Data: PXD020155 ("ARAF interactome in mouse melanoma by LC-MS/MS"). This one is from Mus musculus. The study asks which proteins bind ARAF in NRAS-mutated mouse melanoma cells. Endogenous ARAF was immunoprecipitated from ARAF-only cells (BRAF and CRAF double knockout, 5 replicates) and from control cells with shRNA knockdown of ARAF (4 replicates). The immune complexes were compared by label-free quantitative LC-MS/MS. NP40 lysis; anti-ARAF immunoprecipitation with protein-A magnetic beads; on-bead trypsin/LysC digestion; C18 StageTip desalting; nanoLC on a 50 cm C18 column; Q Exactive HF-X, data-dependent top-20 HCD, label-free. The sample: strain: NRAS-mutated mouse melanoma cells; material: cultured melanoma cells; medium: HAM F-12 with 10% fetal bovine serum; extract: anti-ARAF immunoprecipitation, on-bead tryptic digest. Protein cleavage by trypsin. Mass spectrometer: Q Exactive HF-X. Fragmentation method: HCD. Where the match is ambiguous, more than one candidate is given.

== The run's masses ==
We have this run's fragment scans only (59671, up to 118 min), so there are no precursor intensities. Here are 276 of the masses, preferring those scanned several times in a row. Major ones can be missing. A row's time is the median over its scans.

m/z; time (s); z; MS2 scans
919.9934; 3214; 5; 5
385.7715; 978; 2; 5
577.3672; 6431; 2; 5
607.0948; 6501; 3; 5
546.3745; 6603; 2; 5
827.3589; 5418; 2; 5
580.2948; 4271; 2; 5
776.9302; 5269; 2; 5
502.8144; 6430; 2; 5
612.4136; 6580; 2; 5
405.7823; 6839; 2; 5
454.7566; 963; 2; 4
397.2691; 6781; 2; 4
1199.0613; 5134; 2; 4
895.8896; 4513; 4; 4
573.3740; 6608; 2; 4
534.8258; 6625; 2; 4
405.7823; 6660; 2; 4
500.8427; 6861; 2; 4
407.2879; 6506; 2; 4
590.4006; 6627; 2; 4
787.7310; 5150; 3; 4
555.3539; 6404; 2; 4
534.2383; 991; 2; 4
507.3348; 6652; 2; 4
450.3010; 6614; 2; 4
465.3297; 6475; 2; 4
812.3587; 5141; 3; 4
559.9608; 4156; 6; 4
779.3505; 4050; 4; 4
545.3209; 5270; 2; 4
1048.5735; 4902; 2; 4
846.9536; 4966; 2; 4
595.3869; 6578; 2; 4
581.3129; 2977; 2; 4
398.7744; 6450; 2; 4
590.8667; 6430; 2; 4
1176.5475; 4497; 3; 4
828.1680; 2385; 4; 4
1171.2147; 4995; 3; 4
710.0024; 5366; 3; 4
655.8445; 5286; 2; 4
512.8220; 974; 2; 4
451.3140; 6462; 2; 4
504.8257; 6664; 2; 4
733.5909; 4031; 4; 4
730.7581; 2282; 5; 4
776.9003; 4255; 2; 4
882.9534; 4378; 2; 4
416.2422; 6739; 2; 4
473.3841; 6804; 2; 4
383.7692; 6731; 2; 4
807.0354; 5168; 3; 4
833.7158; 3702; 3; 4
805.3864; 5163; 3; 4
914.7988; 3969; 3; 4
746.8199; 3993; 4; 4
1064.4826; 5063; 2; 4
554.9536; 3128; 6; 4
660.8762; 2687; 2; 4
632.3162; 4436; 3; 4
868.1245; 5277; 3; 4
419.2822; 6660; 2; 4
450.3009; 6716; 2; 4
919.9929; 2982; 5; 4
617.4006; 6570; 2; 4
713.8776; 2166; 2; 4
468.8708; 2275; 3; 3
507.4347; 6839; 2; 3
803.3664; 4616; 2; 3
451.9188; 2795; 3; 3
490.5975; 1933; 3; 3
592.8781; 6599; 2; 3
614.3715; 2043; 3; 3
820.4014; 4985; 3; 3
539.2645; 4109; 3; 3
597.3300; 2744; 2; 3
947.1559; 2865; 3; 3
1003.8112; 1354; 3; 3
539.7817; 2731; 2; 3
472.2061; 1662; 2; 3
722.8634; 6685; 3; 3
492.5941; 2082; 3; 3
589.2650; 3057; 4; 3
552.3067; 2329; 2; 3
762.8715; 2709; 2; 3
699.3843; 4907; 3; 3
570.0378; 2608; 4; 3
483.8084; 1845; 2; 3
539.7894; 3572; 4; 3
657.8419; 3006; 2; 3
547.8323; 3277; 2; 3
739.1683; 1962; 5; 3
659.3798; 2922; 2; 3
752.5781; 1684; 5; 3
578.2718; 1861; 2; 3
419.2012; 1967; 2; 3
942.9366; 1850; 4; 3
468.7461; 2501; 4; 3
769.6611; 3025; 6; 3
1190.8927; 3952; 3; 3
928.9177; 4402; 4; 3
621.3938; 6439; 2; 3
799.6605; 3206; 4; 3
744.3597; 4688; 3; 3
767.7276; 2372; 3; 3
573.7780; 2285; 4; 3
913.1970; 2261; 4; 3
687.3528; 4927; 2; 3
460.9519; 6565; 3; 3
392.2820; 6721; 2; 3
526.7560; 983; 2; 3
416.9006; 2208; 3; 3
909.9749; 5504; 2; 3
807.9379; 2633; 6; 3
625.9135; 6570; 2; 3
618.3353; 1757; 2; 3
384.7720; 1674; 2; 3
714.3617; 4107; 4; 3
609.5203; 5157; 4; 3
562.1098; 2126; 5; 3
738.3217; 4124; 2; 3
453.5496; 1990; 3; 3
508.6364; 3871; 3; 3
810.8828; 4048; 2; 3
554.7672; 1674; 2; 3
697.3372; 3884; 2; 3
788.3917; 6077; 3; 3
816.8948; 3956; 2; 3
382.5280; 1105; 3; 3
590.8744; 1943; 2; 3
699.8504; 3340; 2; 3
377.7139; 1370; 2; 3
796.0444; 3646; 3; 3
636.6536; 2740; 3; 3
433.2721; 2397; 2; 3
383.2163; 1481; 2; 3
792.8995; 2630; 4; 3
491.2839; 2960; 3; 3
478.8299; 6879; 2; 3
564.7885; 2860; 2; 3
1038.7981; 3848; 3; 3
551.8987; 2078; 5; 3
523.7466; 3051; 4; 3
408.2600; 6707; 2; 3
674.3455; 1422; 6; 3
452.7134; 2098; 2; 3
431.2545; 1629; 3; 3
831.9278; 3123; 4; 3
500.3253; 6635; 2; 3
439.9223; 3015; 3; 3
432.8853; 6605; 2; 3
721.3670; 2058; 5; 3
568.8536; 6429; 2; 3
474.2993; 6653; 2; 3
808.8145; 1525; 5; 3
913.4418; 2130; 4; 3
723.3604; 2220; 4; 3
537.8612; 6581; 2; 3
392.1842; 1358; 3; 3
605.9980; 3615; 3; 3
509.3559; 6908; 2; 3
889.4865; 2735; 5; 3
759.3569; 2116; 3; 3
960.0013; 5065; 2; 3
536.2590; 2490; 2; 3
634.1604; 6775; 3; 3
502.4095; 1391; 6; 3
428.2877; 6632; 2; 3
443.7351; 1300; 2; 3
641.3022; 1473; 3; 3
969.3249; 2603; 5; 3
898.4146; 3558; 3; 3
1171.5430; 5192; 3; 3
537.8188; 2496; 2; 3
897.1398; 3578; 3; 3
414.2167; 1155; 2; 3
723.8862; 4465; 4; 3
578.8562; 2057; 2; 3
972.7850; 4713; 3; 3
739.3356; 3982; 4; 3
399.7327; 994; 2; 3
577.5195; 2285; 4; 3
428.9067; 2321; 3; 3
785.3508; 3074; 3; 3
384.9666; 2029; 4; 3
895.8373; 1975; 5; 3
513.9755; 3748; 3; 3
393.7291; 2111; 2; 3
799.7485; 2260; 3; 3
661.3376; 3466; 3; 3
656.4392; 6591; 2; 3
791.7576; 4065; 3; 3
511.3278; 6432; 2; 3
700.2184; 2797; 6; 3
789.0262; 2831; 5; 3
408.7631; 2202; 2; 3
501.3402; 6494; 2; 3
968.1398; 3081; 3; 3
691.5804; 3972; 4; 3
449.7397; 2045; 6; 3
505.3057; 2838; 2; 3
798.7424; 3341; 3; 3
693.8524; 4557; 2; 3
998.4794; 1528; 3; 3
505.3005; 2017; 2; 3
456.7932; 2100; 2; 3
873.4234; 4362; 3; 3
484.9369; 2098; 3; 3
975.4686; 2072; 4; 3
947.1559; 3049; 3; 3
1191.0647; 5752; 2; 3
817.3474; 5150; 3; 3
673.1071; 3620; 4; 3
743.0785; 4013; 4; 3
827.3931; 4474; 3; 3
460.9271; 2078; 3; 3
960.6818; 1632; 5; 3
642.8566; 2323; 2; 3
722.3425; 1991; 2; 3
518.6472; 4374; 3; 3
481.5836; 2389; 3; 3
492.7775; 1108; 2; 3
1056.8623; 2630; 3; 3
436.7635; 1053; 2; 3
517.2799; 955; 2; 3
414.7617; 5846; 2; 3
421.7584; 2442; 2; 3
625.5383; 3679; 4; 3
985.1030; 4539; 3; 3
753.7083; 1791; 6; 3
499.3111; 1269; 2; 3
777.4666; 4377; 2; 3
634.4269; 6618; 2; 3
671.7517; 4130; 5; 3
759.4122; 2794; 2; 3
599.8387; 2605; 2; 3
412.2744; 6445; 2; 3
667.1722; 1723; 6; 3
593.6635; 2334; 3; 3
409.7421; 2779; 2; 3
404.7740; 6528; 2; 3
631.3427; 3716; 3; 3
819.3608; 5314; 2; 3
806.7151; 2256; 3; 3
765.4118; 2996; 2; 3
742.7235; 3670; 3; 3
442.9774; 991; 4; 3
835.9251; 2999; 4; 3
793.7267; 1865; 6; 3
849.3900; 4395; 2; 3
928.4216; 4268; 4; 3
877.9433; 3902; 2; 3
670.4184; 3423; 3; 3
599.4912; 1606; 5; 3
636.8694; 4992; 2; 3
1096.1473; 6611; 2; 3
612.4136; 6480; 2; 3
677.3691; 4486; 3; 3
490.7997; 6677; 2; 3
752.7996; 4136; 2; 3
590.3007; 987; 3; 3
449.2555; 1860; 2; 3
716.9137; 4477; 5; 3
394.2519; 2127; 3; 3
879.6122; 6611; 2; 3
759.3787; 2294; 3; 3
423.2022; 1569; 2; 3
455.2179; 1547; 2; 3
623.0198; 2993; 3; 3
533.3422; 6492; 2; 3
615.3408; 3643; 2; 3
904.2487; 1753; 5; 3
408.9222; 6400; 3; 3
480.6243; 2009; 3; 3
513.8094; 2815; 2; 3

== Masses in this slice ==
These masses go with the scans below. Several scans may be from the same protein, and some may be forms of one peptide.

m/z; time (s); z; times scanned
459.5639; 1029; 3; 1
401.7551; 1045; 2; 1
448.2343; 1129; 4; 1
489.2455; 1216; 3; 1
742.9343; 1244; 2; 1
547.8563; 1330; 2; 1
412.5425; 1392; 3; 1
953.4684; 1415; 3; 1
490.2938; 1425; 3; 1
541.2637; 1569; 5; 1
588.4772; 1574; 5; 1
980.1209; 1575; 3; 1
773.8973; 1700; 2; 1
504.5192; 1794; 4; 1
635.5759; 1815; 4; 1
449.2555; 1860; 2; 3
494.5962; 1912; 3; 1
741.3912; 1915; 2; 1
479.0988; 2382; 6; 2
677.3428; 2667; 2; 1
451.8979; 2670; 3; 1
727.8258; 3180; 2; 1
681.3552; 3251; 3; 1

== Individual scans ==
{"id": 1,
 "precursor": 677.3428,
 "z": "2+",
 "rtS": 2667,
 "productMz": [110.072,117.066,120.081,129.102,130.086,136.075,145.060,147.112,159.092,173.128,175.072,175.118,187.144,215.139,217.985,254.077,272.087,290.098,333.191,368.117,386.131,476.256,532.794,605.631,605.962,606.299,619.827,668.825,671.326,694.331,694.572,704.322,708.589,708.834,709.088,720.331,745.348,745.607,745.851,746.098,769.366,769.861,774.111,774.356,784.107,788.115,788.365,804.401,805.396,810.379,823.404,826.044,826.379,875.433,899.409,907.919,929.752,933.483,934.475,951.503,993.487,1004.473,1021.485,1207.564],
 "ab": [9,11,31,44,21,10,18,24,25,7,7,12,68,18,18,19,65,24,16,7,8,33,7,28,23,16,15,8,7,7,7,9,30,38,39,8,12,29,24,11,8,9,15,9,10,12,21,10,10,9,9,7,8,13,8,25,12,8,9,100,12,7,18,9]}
Interpretation: DSSLPTRTYWK 0.99
Source protein: Protein PRRC2C (Prrc2c, Q3TLH4)
Fragment ions: 951.503 -> y7, 272.087 -> b3-18, 129.102 -> y1-18, 476.256 -> y7^2, 159.092 -> Imm-W, 147.112 -> y1, 290.098 -> b3, 130.086 -> y1-17, 1021.485 -> b9, 333.191 -> y2, 619.827 -> y10^2, 136.075 -> Imm-Y, 805.396 -> int PTRTYW, 934.475 -> y7-17, 1207.564 -> b10, 668.825 -> precursor-17^2, 933.483 -> y7-18, 175.072 -> a2, 532.794 -> y8^2, 1004.473 -> b9-17

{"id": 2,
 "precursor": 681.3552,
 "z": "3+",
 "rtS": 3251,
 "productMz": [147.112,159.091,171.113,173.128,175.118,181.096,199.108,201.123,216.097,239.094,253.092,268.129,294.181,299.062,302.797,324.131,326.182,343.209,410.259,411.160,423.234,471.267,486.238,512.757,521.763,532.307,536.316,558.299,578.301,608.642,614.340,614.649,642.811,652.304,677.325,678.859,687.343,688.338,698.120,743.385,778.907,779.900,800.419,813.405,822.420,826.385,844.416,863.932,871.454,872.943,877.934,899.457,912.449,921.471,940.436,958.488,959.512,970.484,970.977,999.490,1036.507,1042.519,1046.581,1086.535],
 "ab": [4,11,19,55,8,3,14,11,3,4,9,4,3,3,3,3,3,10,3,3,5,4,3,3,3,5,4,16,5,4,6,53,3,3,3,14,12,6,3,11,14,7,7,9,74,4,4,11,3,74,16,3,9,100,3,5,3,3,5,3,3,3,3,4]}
Interpretation: SLPTSAEERISALESQPAR 0.99
Source protein: Protein PRRC2C (Prrc2c, Q3TLH4)
Fragment ions: 921.471 -> y17^2, 822.420 -> y15^2, 872.943 -> y16^2, 173.128 -> a2, 614.649 -> y17^3, 171.113 -> int PT-28, 558.299 -> y5, 678.859 -> y12^2, 778.907 -> y14^2, 199.108 -> int PT, 687.343 -> y6, 743.385 -> y13^2, 863.932 -> y16-18^2, 201.123 -> b2, 343.209 -> y3, 813.405 -> y15-18^2, 175.118 -> y1, 800.419 -> y7, 614.340 -> y11^2, 958.488 -> y9, 471.267 -> y4, 486.238 -> b9^2, 216.097 -> int SQ, 871.454 -> y8, 181.096 -> int PT-18, 326.182 -> y3-17

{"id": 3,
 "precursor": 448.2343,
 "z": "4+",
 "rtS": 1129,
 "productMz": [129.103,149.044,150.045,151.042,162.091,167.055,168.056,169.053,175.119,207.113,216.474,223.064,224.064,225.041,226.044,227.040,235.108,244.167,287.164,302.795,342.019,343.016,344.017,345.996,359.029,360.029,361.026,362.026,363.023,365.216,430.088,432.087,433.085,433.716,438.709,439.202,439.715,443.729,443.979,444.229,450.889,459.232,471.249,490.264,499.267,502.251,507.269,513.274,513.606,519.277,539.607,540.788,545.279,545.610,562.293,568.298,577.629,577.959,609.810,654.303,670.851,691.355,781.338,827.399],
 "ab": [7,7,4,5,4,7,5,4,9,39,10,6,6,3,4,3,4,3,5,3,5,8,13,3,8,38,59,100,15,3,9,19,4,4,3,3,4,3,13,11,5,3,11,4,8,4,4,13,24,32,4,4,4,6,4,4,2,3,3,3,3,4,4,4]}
Interpretation: no confident match

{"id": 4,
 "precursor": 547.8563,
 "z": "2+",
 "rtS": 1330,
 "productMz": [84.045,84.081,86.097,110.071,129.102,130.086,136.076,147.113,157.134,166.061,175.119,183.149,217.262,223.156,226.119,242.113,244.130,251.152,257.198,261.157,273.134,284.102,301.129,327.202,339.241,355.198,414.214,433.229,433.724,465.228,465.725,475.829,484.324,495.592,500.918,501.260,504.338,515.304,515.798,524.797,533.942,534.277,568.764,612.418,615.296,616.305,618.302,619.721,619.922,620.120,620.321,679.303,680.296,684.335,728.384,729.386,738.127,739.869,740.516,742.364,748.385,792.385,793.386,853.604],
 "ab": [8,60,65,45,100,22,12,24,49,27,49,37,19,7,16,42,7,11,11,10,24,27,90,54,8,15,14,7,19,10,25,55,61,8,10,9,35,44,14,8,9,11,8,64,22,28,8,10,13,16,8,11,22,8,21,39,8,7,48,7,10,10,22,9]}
Interpretation: SGPIKKPVLR 0.99
Source protein: Protein PRRC2C (Prrc2c, Q3TLH4)
Fragment ions: 86.097 -> Imm-L/I, 612.418 -> y5, 484.324 -> y4, 84.081 -> Imm-K-17, 475.829 -> y8^2, 327.202 -> a4, 175.119 -> y1, 740.516 -> y6, 242.113 -> b3, 504.338 -> y9^2, 355.198 -> b4, 853.604 -> y7, 339.241 -> int PIK

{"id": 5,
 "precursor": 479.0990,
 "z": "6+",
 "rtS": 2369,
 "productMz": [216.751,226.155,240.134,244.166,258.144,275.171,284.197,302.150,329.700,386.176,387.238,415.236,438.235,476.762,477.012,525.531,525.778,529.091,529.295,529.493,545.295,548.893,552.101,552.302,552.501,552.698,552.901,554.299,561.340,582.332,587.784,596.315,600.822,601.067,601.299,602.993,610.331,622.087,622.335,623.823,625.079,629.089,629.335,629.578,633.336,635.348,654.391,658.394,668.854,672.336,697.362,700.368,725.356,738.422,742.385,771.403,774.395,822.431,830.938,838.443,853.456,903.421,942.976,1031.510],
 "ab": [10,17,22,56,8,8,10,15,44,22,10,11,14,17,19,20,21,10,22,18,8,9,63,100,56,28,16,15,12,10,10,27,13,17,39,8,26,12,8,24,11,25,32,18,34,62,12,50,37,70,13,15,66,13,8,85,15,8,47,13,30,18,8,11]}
Interpretation: IDNRPLEKPYIREEDKSKPGFLPK 0.90
Source protein: Protein PRRC2C (Prrc2c, Q3TLH4)
Fragment ions: 635.348 -> y16^3, 244.166 -> y2, 658.394 -> y6, 329.700 -> y6^2, 596.315 -> b5, 226.155 -> y2-18, 838.443 -> b7, 561.340 -> y5, 602.993 -> y15^3
Likely co-fragmented peptide: ALVAYYQK, charge 2, m/z 478.27; its peaks: 275.171 -> y2, 284.197 -> b3, 438.235 -> y3, 601.299 -> y4, 672.336 -> y5, 771.403 -> y6

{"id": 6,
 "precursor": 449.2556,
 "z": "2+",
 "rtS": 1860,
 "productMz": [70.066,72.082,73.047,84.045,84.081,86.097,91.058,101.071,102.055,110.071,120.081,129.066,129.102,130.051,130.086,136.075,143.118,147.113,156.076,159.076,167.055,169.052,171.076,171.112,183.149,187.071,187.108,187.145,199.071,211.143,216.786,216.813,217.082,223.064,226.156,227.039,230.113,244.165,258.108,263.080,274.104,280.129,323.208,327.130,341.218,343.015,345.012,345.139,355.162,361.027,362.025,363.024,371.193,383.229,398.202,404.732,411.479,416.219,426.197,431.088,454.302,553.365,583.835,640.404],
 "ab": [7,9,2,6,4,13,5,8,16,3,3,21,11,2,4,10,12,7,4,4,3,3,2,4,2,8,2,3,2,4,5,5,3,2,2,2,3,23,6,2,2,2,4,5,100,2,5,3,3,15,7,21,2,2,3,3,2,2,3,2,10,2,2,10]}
Interpretation: AGESVLPPK 0.99
Source protein: Protein PRRC2C (Prrc2c, Q3TLH4)
Fragment ions: 341.218 -> y3, 244.165 -> y2, 129.066 -> b2, 102.055 -> Imm-E, 86.097 -> Imm-L/I, 129.102 -> y1-18, 454.302 -> y4, 640.404 -> y6, 72.082 -> Imm-V, 101.071 -> a2, 187.071 -> int GE, 70.066 -> Imm-P, 147.113 -> y1, 84.045 -> Imm-E-18, 258.108 -> b3, 327.130 -> b4-18, 84.081 -> Imm-K-17, 323.208 -> y3-18, 130.086 -> y1-17, 211.143 -> int LP, 159.076 -> int GE-28, 217.082 -> int ES, 404.732 -> y8-18^2, 426.197 -> b5-18, 230.113 -> a3, 345.139 -> b4, 183.149 -> int LP-28, 199.071 -> int ES-18, 553.365 -> y5, 226.156 -> y2-18, 274.104 -> int GES, 187.108 -> int SV

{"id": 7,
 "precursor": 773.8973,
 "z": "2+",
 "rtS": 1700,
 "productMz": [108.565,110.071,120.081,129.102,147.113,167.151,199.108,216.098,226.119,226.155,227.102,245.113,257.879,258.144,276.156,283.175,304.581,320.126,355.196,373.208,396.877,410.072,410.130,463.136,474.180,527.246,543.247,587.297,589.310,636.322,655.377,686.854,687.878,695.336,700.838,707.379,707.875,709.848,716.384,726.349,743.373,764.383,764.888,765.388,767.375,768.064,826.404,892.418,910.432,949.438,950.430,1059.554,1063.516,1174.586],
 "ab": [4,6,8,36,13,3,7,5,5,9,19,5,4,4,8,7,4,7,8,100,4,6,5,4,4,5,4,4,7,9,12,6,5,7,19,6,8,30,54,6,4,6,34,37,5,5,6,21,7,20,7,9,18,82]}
Interpretation: DGFLRSSEGPKPEK 0.99
Source protein: Protein PRRC2C (Prrc2c, Q3TLH4)
Fragment ions: 373.208 -> y3, 1174.586 -> b11, 716.384 -> y13^2, 765.388 -> precursor-17^2, 129.102 -> y1-18, 764.888 -> precursor-18^2, 892.418 -> b8, 949.438 -> b9, 700.838 -> b13^2, 227.102 -> int PE, 147.113 -> y1, 655.377 -> y6, 226.155 -> int PK, 636.322 -> b12^2, 276.156 -> y2, 707.875 -> y13-17^2, 120.081 -> Imm-F, 355.196 -> y3-18, 199.108 -> int PE-28, 320.126 -> b3, 283.175 -> int GPK, 589.310 -> b5, 707.379 -> y13-18^2, 687.878 -> y12^2, 258.144 -> y2-18

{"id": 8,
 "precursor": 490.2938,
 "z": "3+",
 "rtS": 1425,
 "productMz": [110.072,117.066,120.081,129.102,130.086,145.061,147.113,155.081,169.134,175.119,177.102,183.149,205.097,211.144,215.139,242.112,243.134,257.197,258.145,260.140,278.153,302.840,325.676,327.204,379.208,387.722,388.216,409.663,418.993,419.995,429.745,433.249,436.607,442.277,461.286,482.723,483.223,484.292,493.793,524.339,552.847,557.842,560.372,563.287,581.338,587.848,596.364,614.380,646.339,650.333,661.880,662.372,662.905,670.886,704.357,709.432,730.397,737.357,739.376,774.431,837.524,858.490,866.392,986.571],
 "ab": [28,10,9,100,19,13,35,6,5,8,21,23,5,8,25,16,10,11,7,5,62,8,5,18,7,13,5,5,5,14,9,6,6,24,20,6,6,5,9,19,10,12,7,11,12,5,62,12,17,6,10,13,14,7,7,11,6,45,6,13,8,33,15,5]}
Against scan 4, the neutral mass is about 374.16 Da heavier. The peaks in common include scan 4's b3. Shifted by that mass, divided by the ion's charge: scan 4's y4 to 858.490 (y7 here), y5 to 986.571 (y8 here), y8^2 to 662.905 (y11^2 here).
Interpretation: SGPIKKPVLRDMK 0.98
Source protein: Protein PRRC2C (Prrc2c, Q3TLH4)
Fragment ions: 129.102 -> y1-18, 596.364 -> b11^2, 278.153 -> y2, 147.113 -> y1, 858.490 -> y7, 442.277 -> y11^3, 461.286 -> y12^3, 130.086 -> y1-17, 242.112 -> b3, 662.905 -> y11^2, 145.061 -> b2, 662.372 -> y5, 557.842 -> y9^2, 614.380 -> y10^2, 581.338 -> int PVLRD, 117.066 -> a2, 661.880 -> b12^2, 429.745 -> y7^2, 493.793 -> y8^2, 986.571 -> y8, 484.292 -> precursor-18^3, 260.140 -> y2-18, 587.848 -> b11-17^2

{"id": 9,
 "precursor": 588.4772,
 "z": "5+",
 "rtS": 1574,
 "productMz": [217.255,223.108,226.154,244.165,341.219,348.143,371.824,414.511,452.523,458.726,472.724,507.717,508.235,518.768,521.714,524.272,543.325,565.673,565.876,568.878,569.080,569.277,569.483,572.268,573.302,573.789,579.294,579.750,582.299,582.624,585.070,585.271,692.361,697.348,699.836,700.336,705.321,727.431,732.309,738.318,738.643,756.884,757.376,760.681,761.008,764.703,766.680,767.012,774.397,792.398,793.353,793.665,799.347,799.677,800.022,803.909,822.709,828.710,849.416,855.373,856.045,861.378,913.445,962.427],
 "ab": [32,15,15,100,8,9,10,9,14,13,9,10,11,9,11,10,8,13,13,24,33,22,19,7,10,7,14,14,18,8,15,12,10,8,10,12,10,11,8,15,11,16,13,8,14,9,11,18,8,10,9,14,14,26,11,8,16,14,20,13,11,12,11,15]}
Interpretation: RSVS[Phospho]HGSNHAQNAEEQRNEPSVSIPK 0.35 / RSVSHGS[Phospho]NHAQNAEEQRNEPSVSIPK 0.25 / RS[Phospho]VSHGSNHAQNAEEQRNEPSVSIPK 0.25 / another sequence or form 0.15
The site of the modification is ambiguous.
Source protein: Protein PRRC2C (Prrc2c, Q3TLH4)
Fragment ions for the first candidate: 244.165 -> y2, 569.080 -> precursor-98^5 iso1, 799.677 -> b21^3 iso1, 568.878 -> precursor-98^5, 569.277 -> precursor-98^5 iso2, 849.416 -> y15^2, 569.483 -> precursor-98^5 iso3, 756.884 -> y13^2, 226.154 -> y2-18, 585.070 -> precursor-17^5, 452.523 -> b12^3, 799.347 -> b21^3, 861.378 -> b23^3, 585.271 -> precursor-17^5 iso1, 508.235 -> b10-98^2, 521.714 -> b9^2, 727.431 -> y7, 913.445 -> y16^2, 792.398 -> y14^2, 371.824 -> b10^3, 692.361 -> y12^2, 414.511 -> b11^3, 348.143 -> b9^3, 764.703 -> y21^3, 472.724 -> b9-98^2, 572.268 -> b11-98^2

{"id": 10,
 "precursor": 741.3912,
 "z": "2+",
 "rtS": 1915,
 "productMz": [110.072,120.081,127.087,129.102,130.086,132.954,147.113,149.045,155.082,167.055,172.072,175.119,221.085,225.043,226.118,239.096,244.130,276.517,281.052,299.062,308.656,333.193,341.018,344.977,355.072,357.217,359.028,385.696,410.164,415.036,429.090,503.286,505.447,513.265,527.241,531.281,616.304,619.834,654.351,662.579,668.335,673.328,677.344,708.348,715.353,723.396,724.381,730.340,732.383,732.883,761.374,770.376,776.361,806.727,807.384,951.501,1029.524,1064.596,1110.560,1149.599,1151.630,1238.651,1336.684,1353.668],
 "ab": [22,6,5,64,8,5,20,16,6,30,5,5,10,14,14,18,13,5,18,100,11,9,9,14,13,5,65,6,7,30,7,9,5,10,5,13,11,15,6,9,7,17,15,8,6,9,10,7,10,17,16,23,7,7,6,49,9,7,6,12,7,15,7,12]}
Compared with scan 1, the neutral mass is about 128.10 Da heavier. Recurring here: scan 1's y1, y2, y7 and y10^2. Moved by the same mass: scan 1's b9 to 1149.599 (b10 here).
Interpretation: KDSSLPTRTYWK 0.99
Source protein: Protein PRRC2C (Prrc2c, Q3TLH4)
Fragment ions: 129.102 -> y1-18, 951.501 -> y7, 147.113 -> y1, 732.883 -> precursor-17^2, 619.834 -> y10^2, 1238.651 -> y10, 677.344 -> y11^2, 226.118 -> b2-18, 531.281 -> b5, 244.130 -> b2, 1149.599 -> b10, 1353.668 -> y11, 513.265 -> b5-18, 732.383 -> precursor-18^2, 503.286 -> a5, 333.193 -> y2, 130.086 -> y1-17, 668.335 -> b11^2, 1151.630 -> y9, 1064.596 -> y8

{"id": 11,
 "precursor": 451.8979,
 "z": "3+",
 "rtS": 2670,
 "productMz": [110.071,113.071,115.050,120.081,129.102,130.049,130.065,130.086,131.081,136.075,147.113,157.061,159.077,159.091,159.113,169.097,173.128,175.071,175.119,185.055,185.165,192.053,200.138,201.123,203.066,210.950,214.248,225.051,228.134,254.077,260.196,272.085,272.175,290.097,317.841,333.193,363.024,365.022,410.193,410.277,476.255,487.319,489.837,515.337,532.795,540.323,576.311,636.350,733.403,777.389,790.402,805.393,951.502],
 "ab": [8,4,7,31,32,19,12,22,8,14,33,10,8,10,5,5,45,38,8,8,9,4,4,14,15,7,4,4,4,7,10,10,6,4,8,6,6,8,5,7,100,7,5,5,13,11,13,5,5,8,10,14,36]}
Same neutral mass as scan 1, at another charge and at about the same time. Shared peaks include that scan's b3, y1, y2, y7, y7^2 and y8^2.
Interpretation: DSSLPTRTYWK 0.99
Source protein: Protein PRRC2C (Prrc2c, Q3TLH4)
Fragment ions: 476.255 -> y7^2, 173.128 -> int SL-28, 175.071 -> a2, 951.502 -> y7, 147.113 -> y1, 129.102 -> y1-18, 130.086 -> y1-17, 203.066 -> b2, 136.075 -> Imm-Y, 805.393 -> int PTRTYW, 201.123 -> int SL, 532.795 -> y8^2, 576.311 -> y9^2, 159.091 -> Imm-W, 272.085 -> b3-18, 185.055 -> b2-18, 333.193 -> y2, 290.097 -> b3

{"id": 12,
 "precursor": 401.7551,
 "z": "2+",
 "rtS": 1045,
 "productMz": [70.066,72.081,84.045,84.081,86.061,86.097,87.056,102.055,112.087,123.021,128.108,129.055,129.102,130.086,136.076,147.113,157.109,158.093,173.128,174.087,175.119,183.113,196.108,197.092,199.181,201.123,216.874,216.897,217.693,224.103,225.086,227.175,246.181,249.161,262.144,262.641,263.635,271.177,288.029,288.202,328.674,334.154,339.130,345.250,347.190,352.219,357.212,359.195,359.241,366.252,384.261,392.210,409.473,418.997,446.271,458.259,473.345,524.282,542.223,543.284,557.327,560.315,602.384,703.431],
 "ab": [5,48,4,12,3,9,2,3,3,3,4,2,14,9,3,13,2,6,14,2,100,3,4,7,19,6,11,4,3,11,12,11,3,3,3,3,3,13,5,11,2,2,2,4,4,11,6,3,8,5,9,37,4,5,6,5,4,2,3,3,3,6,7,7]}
Interpretation: VTEKVVK 0.99
Source protein: Protein PRRC2C (Prrc2c, Q3TLH4)
Fragment ions: 72.081 -> Imm-V, 173.128 -> a2, 129.102 -> y1-18, 147.113 -> y1, 84.081 -> Imm-K-17, 352.219 -> y6^2, 130.086 -> y1-17, 602.384 -> y5, 703.431 -> y6, 201.123 -> b2, 357.212 -> int EKV, 458.259 -> b4, 345.250 -> y3, 473.345 -> y4, 84.045 -> Imm-E-18, 246.181 -> y2, 183.113 -> b2-18, 557.327 -> b5, 102.055 -> Imm-E

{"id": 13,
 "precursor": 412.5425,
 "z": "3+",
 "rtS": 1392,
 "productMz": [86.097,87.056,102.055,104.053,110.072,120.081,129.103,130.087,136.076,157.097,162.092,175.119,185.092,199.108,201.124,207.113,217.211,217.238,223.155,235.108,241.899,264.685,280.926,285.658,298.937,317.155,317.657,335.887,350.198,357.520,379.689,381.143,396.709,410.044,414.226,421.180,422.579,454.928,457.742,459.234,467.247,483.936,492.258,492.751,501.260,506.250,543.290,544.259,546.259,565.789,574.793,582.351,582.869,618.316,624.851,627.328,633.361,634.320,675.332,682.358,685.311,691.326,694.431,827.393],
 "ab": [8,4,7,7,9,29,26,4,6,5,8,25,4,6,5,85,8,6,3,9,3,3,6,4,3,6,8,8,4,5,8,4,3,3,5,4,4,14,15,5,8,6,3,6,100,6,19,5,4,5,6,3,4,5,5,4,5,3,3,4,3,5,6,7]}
Interpretation: SFSSQRPGVDR 0.99
Source protein: Protein PRRC2C (Prrc2c, Q3TLH4)
Fragment ions: 501.260 -> y9^2, 207.113 -> a2, 120.081 -> Imm-F, 129.103 -> int GV-28, 175.119 -> y1, 543.290 -> y5, 457.742 -> y8^2, 235.108 -> b2, 574.793 -> y10^2, 492.751 -> y9-17^2, 414.226 -> y7^2, 565.789 -> y10-18^2, 157.097 -> int GV, 459.234 -> int SSQR, 682.358 -> y6-17, 350.198 -> y6^2, 492.258 -> y9-18^2

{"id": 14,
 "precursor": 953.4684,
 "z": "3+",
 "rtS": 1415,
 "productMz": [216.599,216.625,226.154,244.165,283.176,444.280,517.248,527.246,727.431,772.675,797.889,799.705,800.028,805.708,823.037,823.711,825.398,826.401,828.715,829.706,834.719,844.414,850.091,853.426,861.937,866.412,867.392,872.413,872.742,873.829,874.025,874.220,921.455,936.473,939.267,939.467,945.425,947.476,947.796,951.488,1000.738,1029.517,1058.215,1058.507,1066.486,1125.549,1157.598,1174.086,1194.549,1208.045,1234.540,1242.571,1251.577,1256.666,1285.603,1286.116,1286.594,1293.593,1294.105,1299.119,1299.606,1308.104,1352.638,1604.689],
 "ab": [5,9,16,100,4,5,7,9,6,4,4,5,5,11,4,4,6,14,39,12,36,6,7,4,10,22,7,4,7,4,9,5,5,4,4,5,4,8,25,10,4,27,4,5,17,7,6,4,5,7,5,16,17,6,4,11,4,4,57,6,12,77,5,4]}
Interpretation: RSVSHGSNHAQNAEEQRNEPSVSIPK 0.90
Source protein: Protein PRRC2C (Prrc2c, Q3TLH4)
Fragment ions: 244.165 -> y2, 1308.104 -> b24^2, 947.796 -> precursor-17^3, 1251.577 -> b23^2, 1066.486 -> b19^2, 226.154 -> y2-18, 1242.571 -> b23-18^2, 1299.606 -> b24-17^2, 947.476 -> precursor-18^3, 517.248 -> b10^2, 1208.045 -> b22^2, 727.431 -> y7, 825.398 -> b8, 1299.119 -> b24-18^2, 444.280 -> y4, 1604.689 -> b15, 945.425 -> b9-17

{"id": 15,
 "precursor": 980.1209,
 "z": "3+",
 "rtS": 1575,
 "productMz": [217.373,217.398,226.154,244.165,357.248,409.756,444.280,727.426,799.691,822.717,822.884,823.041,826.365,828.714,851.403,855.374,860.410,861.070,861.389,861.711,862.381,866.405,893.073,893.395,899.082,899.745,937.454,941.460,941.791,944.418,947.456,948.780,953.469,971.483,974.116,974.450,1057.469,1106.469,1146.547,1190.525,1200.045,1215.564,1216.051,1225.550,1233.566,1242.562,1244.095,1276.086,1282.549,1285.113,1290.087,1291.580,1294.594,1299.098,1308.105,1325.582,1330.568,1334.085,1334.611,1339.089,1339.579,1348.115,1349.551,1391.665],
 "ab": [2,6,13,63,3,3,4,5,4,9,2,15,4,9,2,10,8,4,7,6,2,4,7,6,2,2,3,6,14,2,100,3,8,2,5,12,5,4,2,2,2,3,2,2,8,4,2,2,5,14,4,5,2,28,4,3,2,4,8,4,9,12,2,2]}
Interpretation: RSVS[Phospho]HGSNHAQNAEEQRNEPSVSIPK 0.25 / RS[Phospho]VSHGSNHAQNAEEQRNEPSVSIPK 0.25 / another sequence or form 0.50
The site of the modification is ambiguous.
Source protein: Protein PRRC2C (Prrc2c, Q3TLH4), if the peptide is right
Fragment ions for the first candidate: 947.456 -> precursor-98^3, 244.165 -> y2, 1299.098 -> b24-98^2, 226.154 -> y2-18, 974.450 -> precursor-17^3, 1348.115 -> b24^2, 1339.579 -> b24-17^2, 1057.469 -> b19-98^2, 1291.580 -> b23^2, 727.426 -> y7, 1282.549 -> b23-18^2, 974.116 -> precursor-18^3, 1242.562 -> b23-98^2, 1290.087 -> y23-17^2, 1339.089 -> b24-18^2, 1106.469 -> b19^2, 444.280 -> y4, 357.248 -> y3, 899.082 -> y24^3, 1146.547 -> y21^2

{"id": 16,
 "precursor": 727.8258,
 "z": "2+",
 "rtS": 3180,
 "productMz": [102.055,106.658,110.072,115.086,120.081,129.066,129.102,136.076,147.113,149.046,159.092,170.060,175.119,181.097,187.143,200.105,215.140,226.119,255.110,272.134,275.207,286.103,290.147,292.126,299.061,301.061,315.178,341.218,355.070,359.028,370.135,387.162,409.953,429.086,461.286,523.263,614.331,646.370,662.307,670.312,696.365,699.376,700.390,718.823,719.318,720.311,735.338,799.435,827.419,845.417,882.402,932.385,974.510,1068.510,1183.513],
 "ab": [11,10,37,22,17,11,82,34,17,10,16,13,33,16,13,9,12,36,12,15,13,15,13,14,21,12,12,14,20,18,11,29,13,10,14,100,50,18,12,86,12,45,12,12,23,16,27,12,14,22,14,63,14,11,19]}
Interpretation: DRDWFPDQGYR 0.99
Source protein: Protein PRRC2C (Prrc2c, Q3TLH4)
Fragment ions: 523.263 -> y4, 670.312 -> y10^2, 932.385 -> b7, 136.076 -> Imm-Y, 175.119 -> y1, 387.162 -> b3, 735.338 -> y6, 719.318 -> precursor-17^2, 1183.513 -> y9, 120.081 -> Imm-F, 720.311 -> b5, 159.092 -> Imm-W, 272.134 -> b2, 882.402 -> y7, 718.823 -> precursor-18^2, 255.110 -> b2-17, 370.135 -> b3-17

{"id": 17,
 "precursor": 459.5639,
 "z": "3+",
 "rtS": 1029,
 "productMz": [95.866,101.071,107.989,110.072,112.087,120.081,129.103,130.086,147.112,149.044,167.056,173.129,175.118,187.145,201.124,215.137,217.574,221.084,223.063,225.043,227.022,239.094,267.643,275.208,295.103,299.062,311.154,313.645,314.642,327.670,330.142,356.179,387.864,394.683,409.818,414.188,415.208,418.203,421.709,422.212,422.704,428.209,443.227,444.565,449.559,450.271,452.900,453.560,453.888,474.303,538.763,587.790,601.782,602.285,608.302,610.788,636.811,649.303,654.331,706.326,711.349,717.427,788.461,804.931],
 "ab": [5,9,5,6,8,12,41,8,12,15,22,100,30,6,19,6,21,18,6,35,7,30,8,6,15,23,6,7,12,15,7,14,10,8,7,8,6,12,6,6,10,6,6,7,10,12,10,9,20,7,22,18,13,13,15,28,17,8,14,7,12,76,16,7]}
Interpretation: SGRNFSGPRNER 0.99
Source protein: Protein PRRC2C (Prrc2c, Q3TLH4)
Fragment ions: 175.118 -> y1, 538.763 -> y9^2, 453.888 -> precursor-17^3, 636.811 -> y11-17^2, 327.670 -> y5-17^2, 608.302 -> y10-17^2, 356.179 -> y6-17^2, 654.331 -> y5-17, 602.285 -> b11^2 iso1, 601.782 -> b11^2, 418.203 -> y3, 120.081 -> Imm-F, 711.349 -> y6-17, 453.560 -> precursor-18^3, 649.303 -> b6, 112.087 -> Imm-R-17, 706.326 -> b7, 415.208 -> b4

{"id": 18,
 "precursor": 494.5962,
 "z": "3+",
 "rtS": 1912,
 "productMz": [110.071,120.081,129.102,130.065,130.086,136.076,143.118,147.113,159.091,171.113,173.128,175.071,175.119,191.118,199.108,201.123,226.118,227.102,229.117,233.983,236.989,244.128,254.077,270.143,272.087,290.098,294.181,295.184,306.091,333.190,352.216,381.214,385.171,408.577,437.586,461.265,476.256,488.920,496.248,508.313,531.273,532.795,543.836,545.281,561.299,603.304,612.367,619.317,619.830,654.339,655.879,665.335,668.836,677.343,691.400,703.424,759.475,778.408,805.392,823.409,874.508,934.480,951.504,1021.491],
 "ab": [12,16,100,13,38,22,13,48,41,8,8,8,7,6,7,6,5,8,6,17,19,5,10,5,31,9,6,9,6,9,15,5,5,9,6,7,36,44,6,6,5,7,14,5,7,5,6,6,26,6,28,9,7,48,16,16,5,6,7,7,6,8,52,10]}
The same neutral mass as scan 10, at another charge and at about the same time. Shared peaks include that scan's b2, b5, y1, y2, y7, y10^2 and y11^2.
Interpretation: KDSSLPTRTYWK 0.99
Source protein: Protein PRRC2C (Prrc2c, Q3TLH4)
Fragment ions: 129.102 -> y1-18, 951.504 -> y7, 147.113 -> y1, 677.343 -> y11^2, 488.920 -> precursor-17^3, 159.091 -> Imm-W, 130.086 -> y1-17, 476.256 -> y7^2, 272.087 -> int DSS-18, 619.830 -> y10^2, 136.076 -> Imm-Y, 290.098 -> int DSS, 333.190 -> y2, 227.102 -> b2-17, 175.071 -> int SS, 173.128 -> int SL-28, 171.113 -> int PT-28, 934.480 -> y7-17, 668.836 -> y11-17^2, 805.392 -> int PTRTYW, 199.108 -> int PT, 532.795 -> y8^2, 201.123 -> int SL, 619.317 -> int PTRTY, 496.248 -> y3, 226.118 -> b2-18, 531.273 -> b5, 244.128 -> b2

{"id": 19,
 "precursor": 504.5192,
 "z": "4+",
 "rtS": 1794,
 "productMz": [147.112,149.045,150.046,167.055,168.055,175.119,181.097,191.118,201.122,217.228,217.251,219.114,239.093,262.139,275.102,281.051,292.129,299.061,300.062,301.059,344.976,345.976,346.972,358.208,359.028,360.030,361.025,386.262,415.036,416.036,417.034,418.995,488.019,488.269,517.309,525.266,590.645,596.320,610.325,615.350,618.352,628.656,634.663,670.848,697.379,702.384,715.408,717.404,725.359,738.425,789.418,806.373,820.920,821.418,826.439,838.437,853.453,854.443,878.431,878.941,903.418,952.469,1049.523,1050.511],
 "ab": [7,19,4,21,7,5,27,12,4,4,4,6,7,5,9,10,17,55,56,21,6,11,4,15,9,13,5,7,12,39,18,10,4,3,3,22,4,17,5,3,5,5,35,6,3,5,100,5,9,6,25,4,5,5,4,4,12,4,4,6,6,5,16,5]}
Interpretation: IDNRPLEKPYIREEDK 0.99
Source protein: Protein PRRC2C (Prrc2c, Q3TLH4)
Fragment ions: 634.663 -> y15^3, 789.418 -> y6, 525.266 -> y8^2, 596.320 -> b5, 1049.523 -> y8, 147.112 -> y1, 821.418 -> b7-17, 262.139 -> y2, 952.469 -> y7, 201.122 -> a2, 838.437 -> b7

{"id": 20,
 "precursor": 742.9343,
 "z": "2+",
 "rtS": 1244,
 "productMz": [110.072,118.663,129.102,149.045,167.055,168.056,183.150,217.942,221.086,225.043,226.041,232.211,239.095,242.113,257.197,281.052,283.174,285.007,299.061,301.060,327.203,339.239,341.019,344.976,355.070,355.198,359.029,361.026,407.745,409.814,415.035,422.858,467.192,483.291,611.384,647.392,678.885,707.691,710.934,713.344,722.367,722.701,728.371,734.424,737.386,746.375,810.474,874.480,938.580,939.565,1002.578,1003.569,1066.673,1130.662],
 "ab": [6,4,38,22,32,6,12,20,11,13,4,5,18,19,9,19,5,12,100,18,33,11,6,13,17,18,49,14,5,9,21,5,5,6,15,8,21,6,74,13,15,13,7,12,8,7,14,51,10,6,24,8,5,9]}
Compared with scan 8, this peptide measures about 15.99 Da heavier. Shared peaks include that scan's b3. Shifted by that mass: that scan's y7 to 874.480, y8 to 1002.578.
Interpretation: SGPIKKPVLRDM[Oxidation]K 0.90
Source protein: Protein PRRC2C (Prrc2c, Q3TLH4)
Fragment ions: 710.934 -> precursor-64^2, 874.480 -> y7, 129.102 -> y1-18, 327.203 -> a4, 1002.578 -> y8, 242.113 -> b3, 355.198 -> b4, 611.384 -> b6, 734.424 -> precursor-17^2, 938.580 -> y8-64, 1130.662 -> y9, 483.291 -> b5, 1066.673 -> y9-64

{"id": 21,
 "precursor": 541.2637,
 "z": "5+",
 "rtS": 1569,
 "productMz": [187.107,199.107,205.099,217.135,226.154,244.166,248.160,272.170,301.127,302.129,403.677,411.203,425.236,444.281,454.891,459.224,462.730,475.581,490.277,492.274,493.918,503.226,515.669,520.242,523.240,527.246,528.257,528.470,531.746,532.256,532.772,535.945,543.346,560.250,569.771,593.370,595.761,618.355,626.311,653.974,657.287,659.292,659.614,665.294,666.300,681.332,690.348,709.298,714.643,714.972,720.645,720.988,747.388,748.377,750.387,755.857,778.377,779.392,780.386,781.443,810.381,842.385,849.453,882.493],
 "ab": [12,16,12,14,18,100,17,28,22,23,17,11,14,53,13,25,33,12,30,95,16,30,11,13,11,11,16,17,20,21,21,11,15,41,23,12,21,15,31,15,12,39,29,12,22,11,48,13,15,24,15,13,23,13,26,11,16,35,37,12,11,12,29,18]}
Interpretation: SVSHGSNHAQNAEEQRNEPSVSIPK 0.90
Source protein: Protein PRRC2C (Prrc2c, Q3TLH4)
Fragment ions: 244.166 -> y2, 444.281 -> y4, 560.250 -> b11^2, 659.292 -> b18^3, 503.226 -> b10^2, 595.761 -> b12^2, 226.154 -> y2-18, 403.677 -> b8^2, 543.346 -> y5, 720.645 -> b20^3, 748.377 -> y13-17^2, 187.107 -> b2, 411.203 -> b4, 810.381 -> y22^3

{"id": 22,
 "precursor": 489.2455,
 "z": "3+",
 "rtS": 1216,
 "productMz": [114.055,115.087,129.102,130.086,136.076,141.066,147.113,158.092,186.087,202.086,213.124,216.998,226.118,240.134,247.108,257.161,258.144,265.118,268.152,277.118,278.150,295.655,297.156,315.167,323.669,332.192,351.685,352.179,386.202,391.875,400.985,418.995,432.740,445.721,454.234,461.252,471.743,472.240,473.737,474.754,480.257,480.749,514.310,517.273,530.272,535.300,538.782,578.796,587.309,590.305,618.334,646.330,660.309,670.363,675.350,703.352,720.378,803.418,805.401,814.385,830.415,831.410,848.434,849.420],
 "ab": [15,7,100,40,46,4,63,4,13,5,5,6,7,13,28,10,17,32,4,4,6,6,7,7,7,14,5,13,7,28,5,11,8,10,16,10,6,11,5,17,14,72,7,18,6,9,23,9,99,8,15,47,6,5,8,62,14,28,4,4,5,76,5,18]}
Interpretation: EYPQYRDNKPR 0.98
Source protein: Protein PRRC2C (Prrc2c, Q3TLH4)
Fragment ions: 587.309 -> y9^2, 136.076 -> Imm-Y, 265.118 -> a2, 391.875 -> y9^3, 538.782 -> y8^2, 474.754 -> y7^2, 578.796 -> y9-17^2, 514.310 -> y4, 660.309 -> int PQYRD, 530.272 -> y8-17^2, 158.092 -> y1-17

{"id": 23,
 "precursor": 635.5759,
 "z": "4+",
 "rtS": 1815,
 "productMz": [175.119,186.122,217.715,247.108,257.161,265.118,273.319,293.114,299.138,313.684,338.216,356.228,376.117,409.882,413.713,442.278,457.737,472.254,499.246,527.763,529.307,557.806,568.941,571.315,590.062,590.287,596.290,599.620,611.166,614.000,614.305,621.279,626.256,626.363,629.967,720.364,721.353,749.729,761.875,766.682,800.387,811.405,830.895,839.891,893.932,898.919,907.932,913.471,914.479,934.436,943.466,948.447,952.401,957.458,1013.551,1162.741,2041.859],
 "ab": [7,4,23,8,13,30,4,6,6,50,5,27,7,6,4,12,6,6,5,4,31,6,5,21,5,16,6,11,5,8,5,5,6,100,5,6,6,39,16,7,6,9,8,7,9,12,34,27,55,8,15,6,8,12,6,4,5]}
Interpretation: EYPQYRDNKPRTEHVPSGPLR 0.90
Source protein: Protein PRRC2C (Prrc2c, Q3TLH4)
Fragment ions: 626.363 -> y6, 313.684 -> y6^2, 749.729 -> y19^3, 907.932 -> b14^2, 529.307 -> y5, 265.118 -> a2, 957.458 -> b15^2, 898.919 -> b14-18^2, 442.278 -> y4, 830.895 -> b13-17^2, 175.119 -> y1, 948.447 -> b15-18^2, 293.114 -> b2

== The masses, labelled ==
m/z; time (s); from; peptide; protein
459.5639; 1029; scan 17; SGRNFSGPRNER; Prrc2c
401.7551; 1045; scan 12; VTEKVVK; Prrc2c
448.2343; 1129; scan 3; unlabelled; -
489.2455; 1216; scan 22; EYPQYRDNKPR; Prrc2c
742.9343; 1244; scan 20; SGPIKKPVLRDM[Oxidation]K; Prrc2c
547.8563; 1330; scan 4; SGPIKKPVLR; Prrc2c
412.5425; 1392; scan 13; SFSSQRPGVDR; Prrc2c
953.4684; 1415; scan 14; RSVSHGSNHAQNAEEQRNEPSVSIPK; Prrc2c
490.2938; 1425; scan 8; SGPIKKPVLRDMK; Prrc2c
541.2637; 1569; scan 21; SVSHGSNHAQNAEEQRNEPSVSIPK; Prrc2c
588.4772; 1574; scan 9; RSVS[Phospho]HGSNHAQNAEEQRNEPSVSIPK (site uncertain); Prrc2c
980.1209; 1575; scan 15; RSVS[Phospho]HGSNHAQNAEEQRNEPSVSIPK (only a guess); Prrc2c, if the peptide is right
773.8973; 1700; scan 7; DGFLRSSEGPKPEK; Prrc2c
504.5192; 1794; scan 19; IDNRPLEKPYIREEDK; Prrc2c
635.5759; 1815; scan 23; EYPQYRDNKPRTEHVPSGPLR; Prrc2c
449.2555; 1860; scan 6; AGESVLPPK; Prrc2c
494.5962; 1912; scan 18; KDSSLPTRTYWK; Prrc2c
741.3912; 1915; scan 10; KDSSLPTRTYWK; Prrc2c
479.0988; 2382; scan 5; IDNRPLEKPYIREEDKSKPGFLPK; Prrc2c
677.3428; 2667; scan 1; DSSLPTRTYWK; Prrc2c
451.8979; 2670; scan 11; DSSLPTRTYWK; Prrc2c
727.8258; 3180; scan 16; DRDWFPDQGYR; Prrc2c
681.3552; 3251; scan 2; SLPTSAEERISALESQPAR; Prrc2c

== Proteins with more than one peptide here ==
- Scans 1, 2, 4, 5, 6, 7, 8, 9, 10, 11, 12, 13, 14, 16, 17, 18, 19, 20, 21, 22 and 23: 17 peptides of Protein PRRC2C (Prrc2c, Q3TLH4). These scans cover residues 878-896, 898-923, 945-958, 988-1000, 1017-1023, 1134-1145, 1149-1159, 1190-1210, 1286-1309, 1499-1507, 1514-1524 and 1536-1547 of its 2846 residues. Scan 15 may belong here too.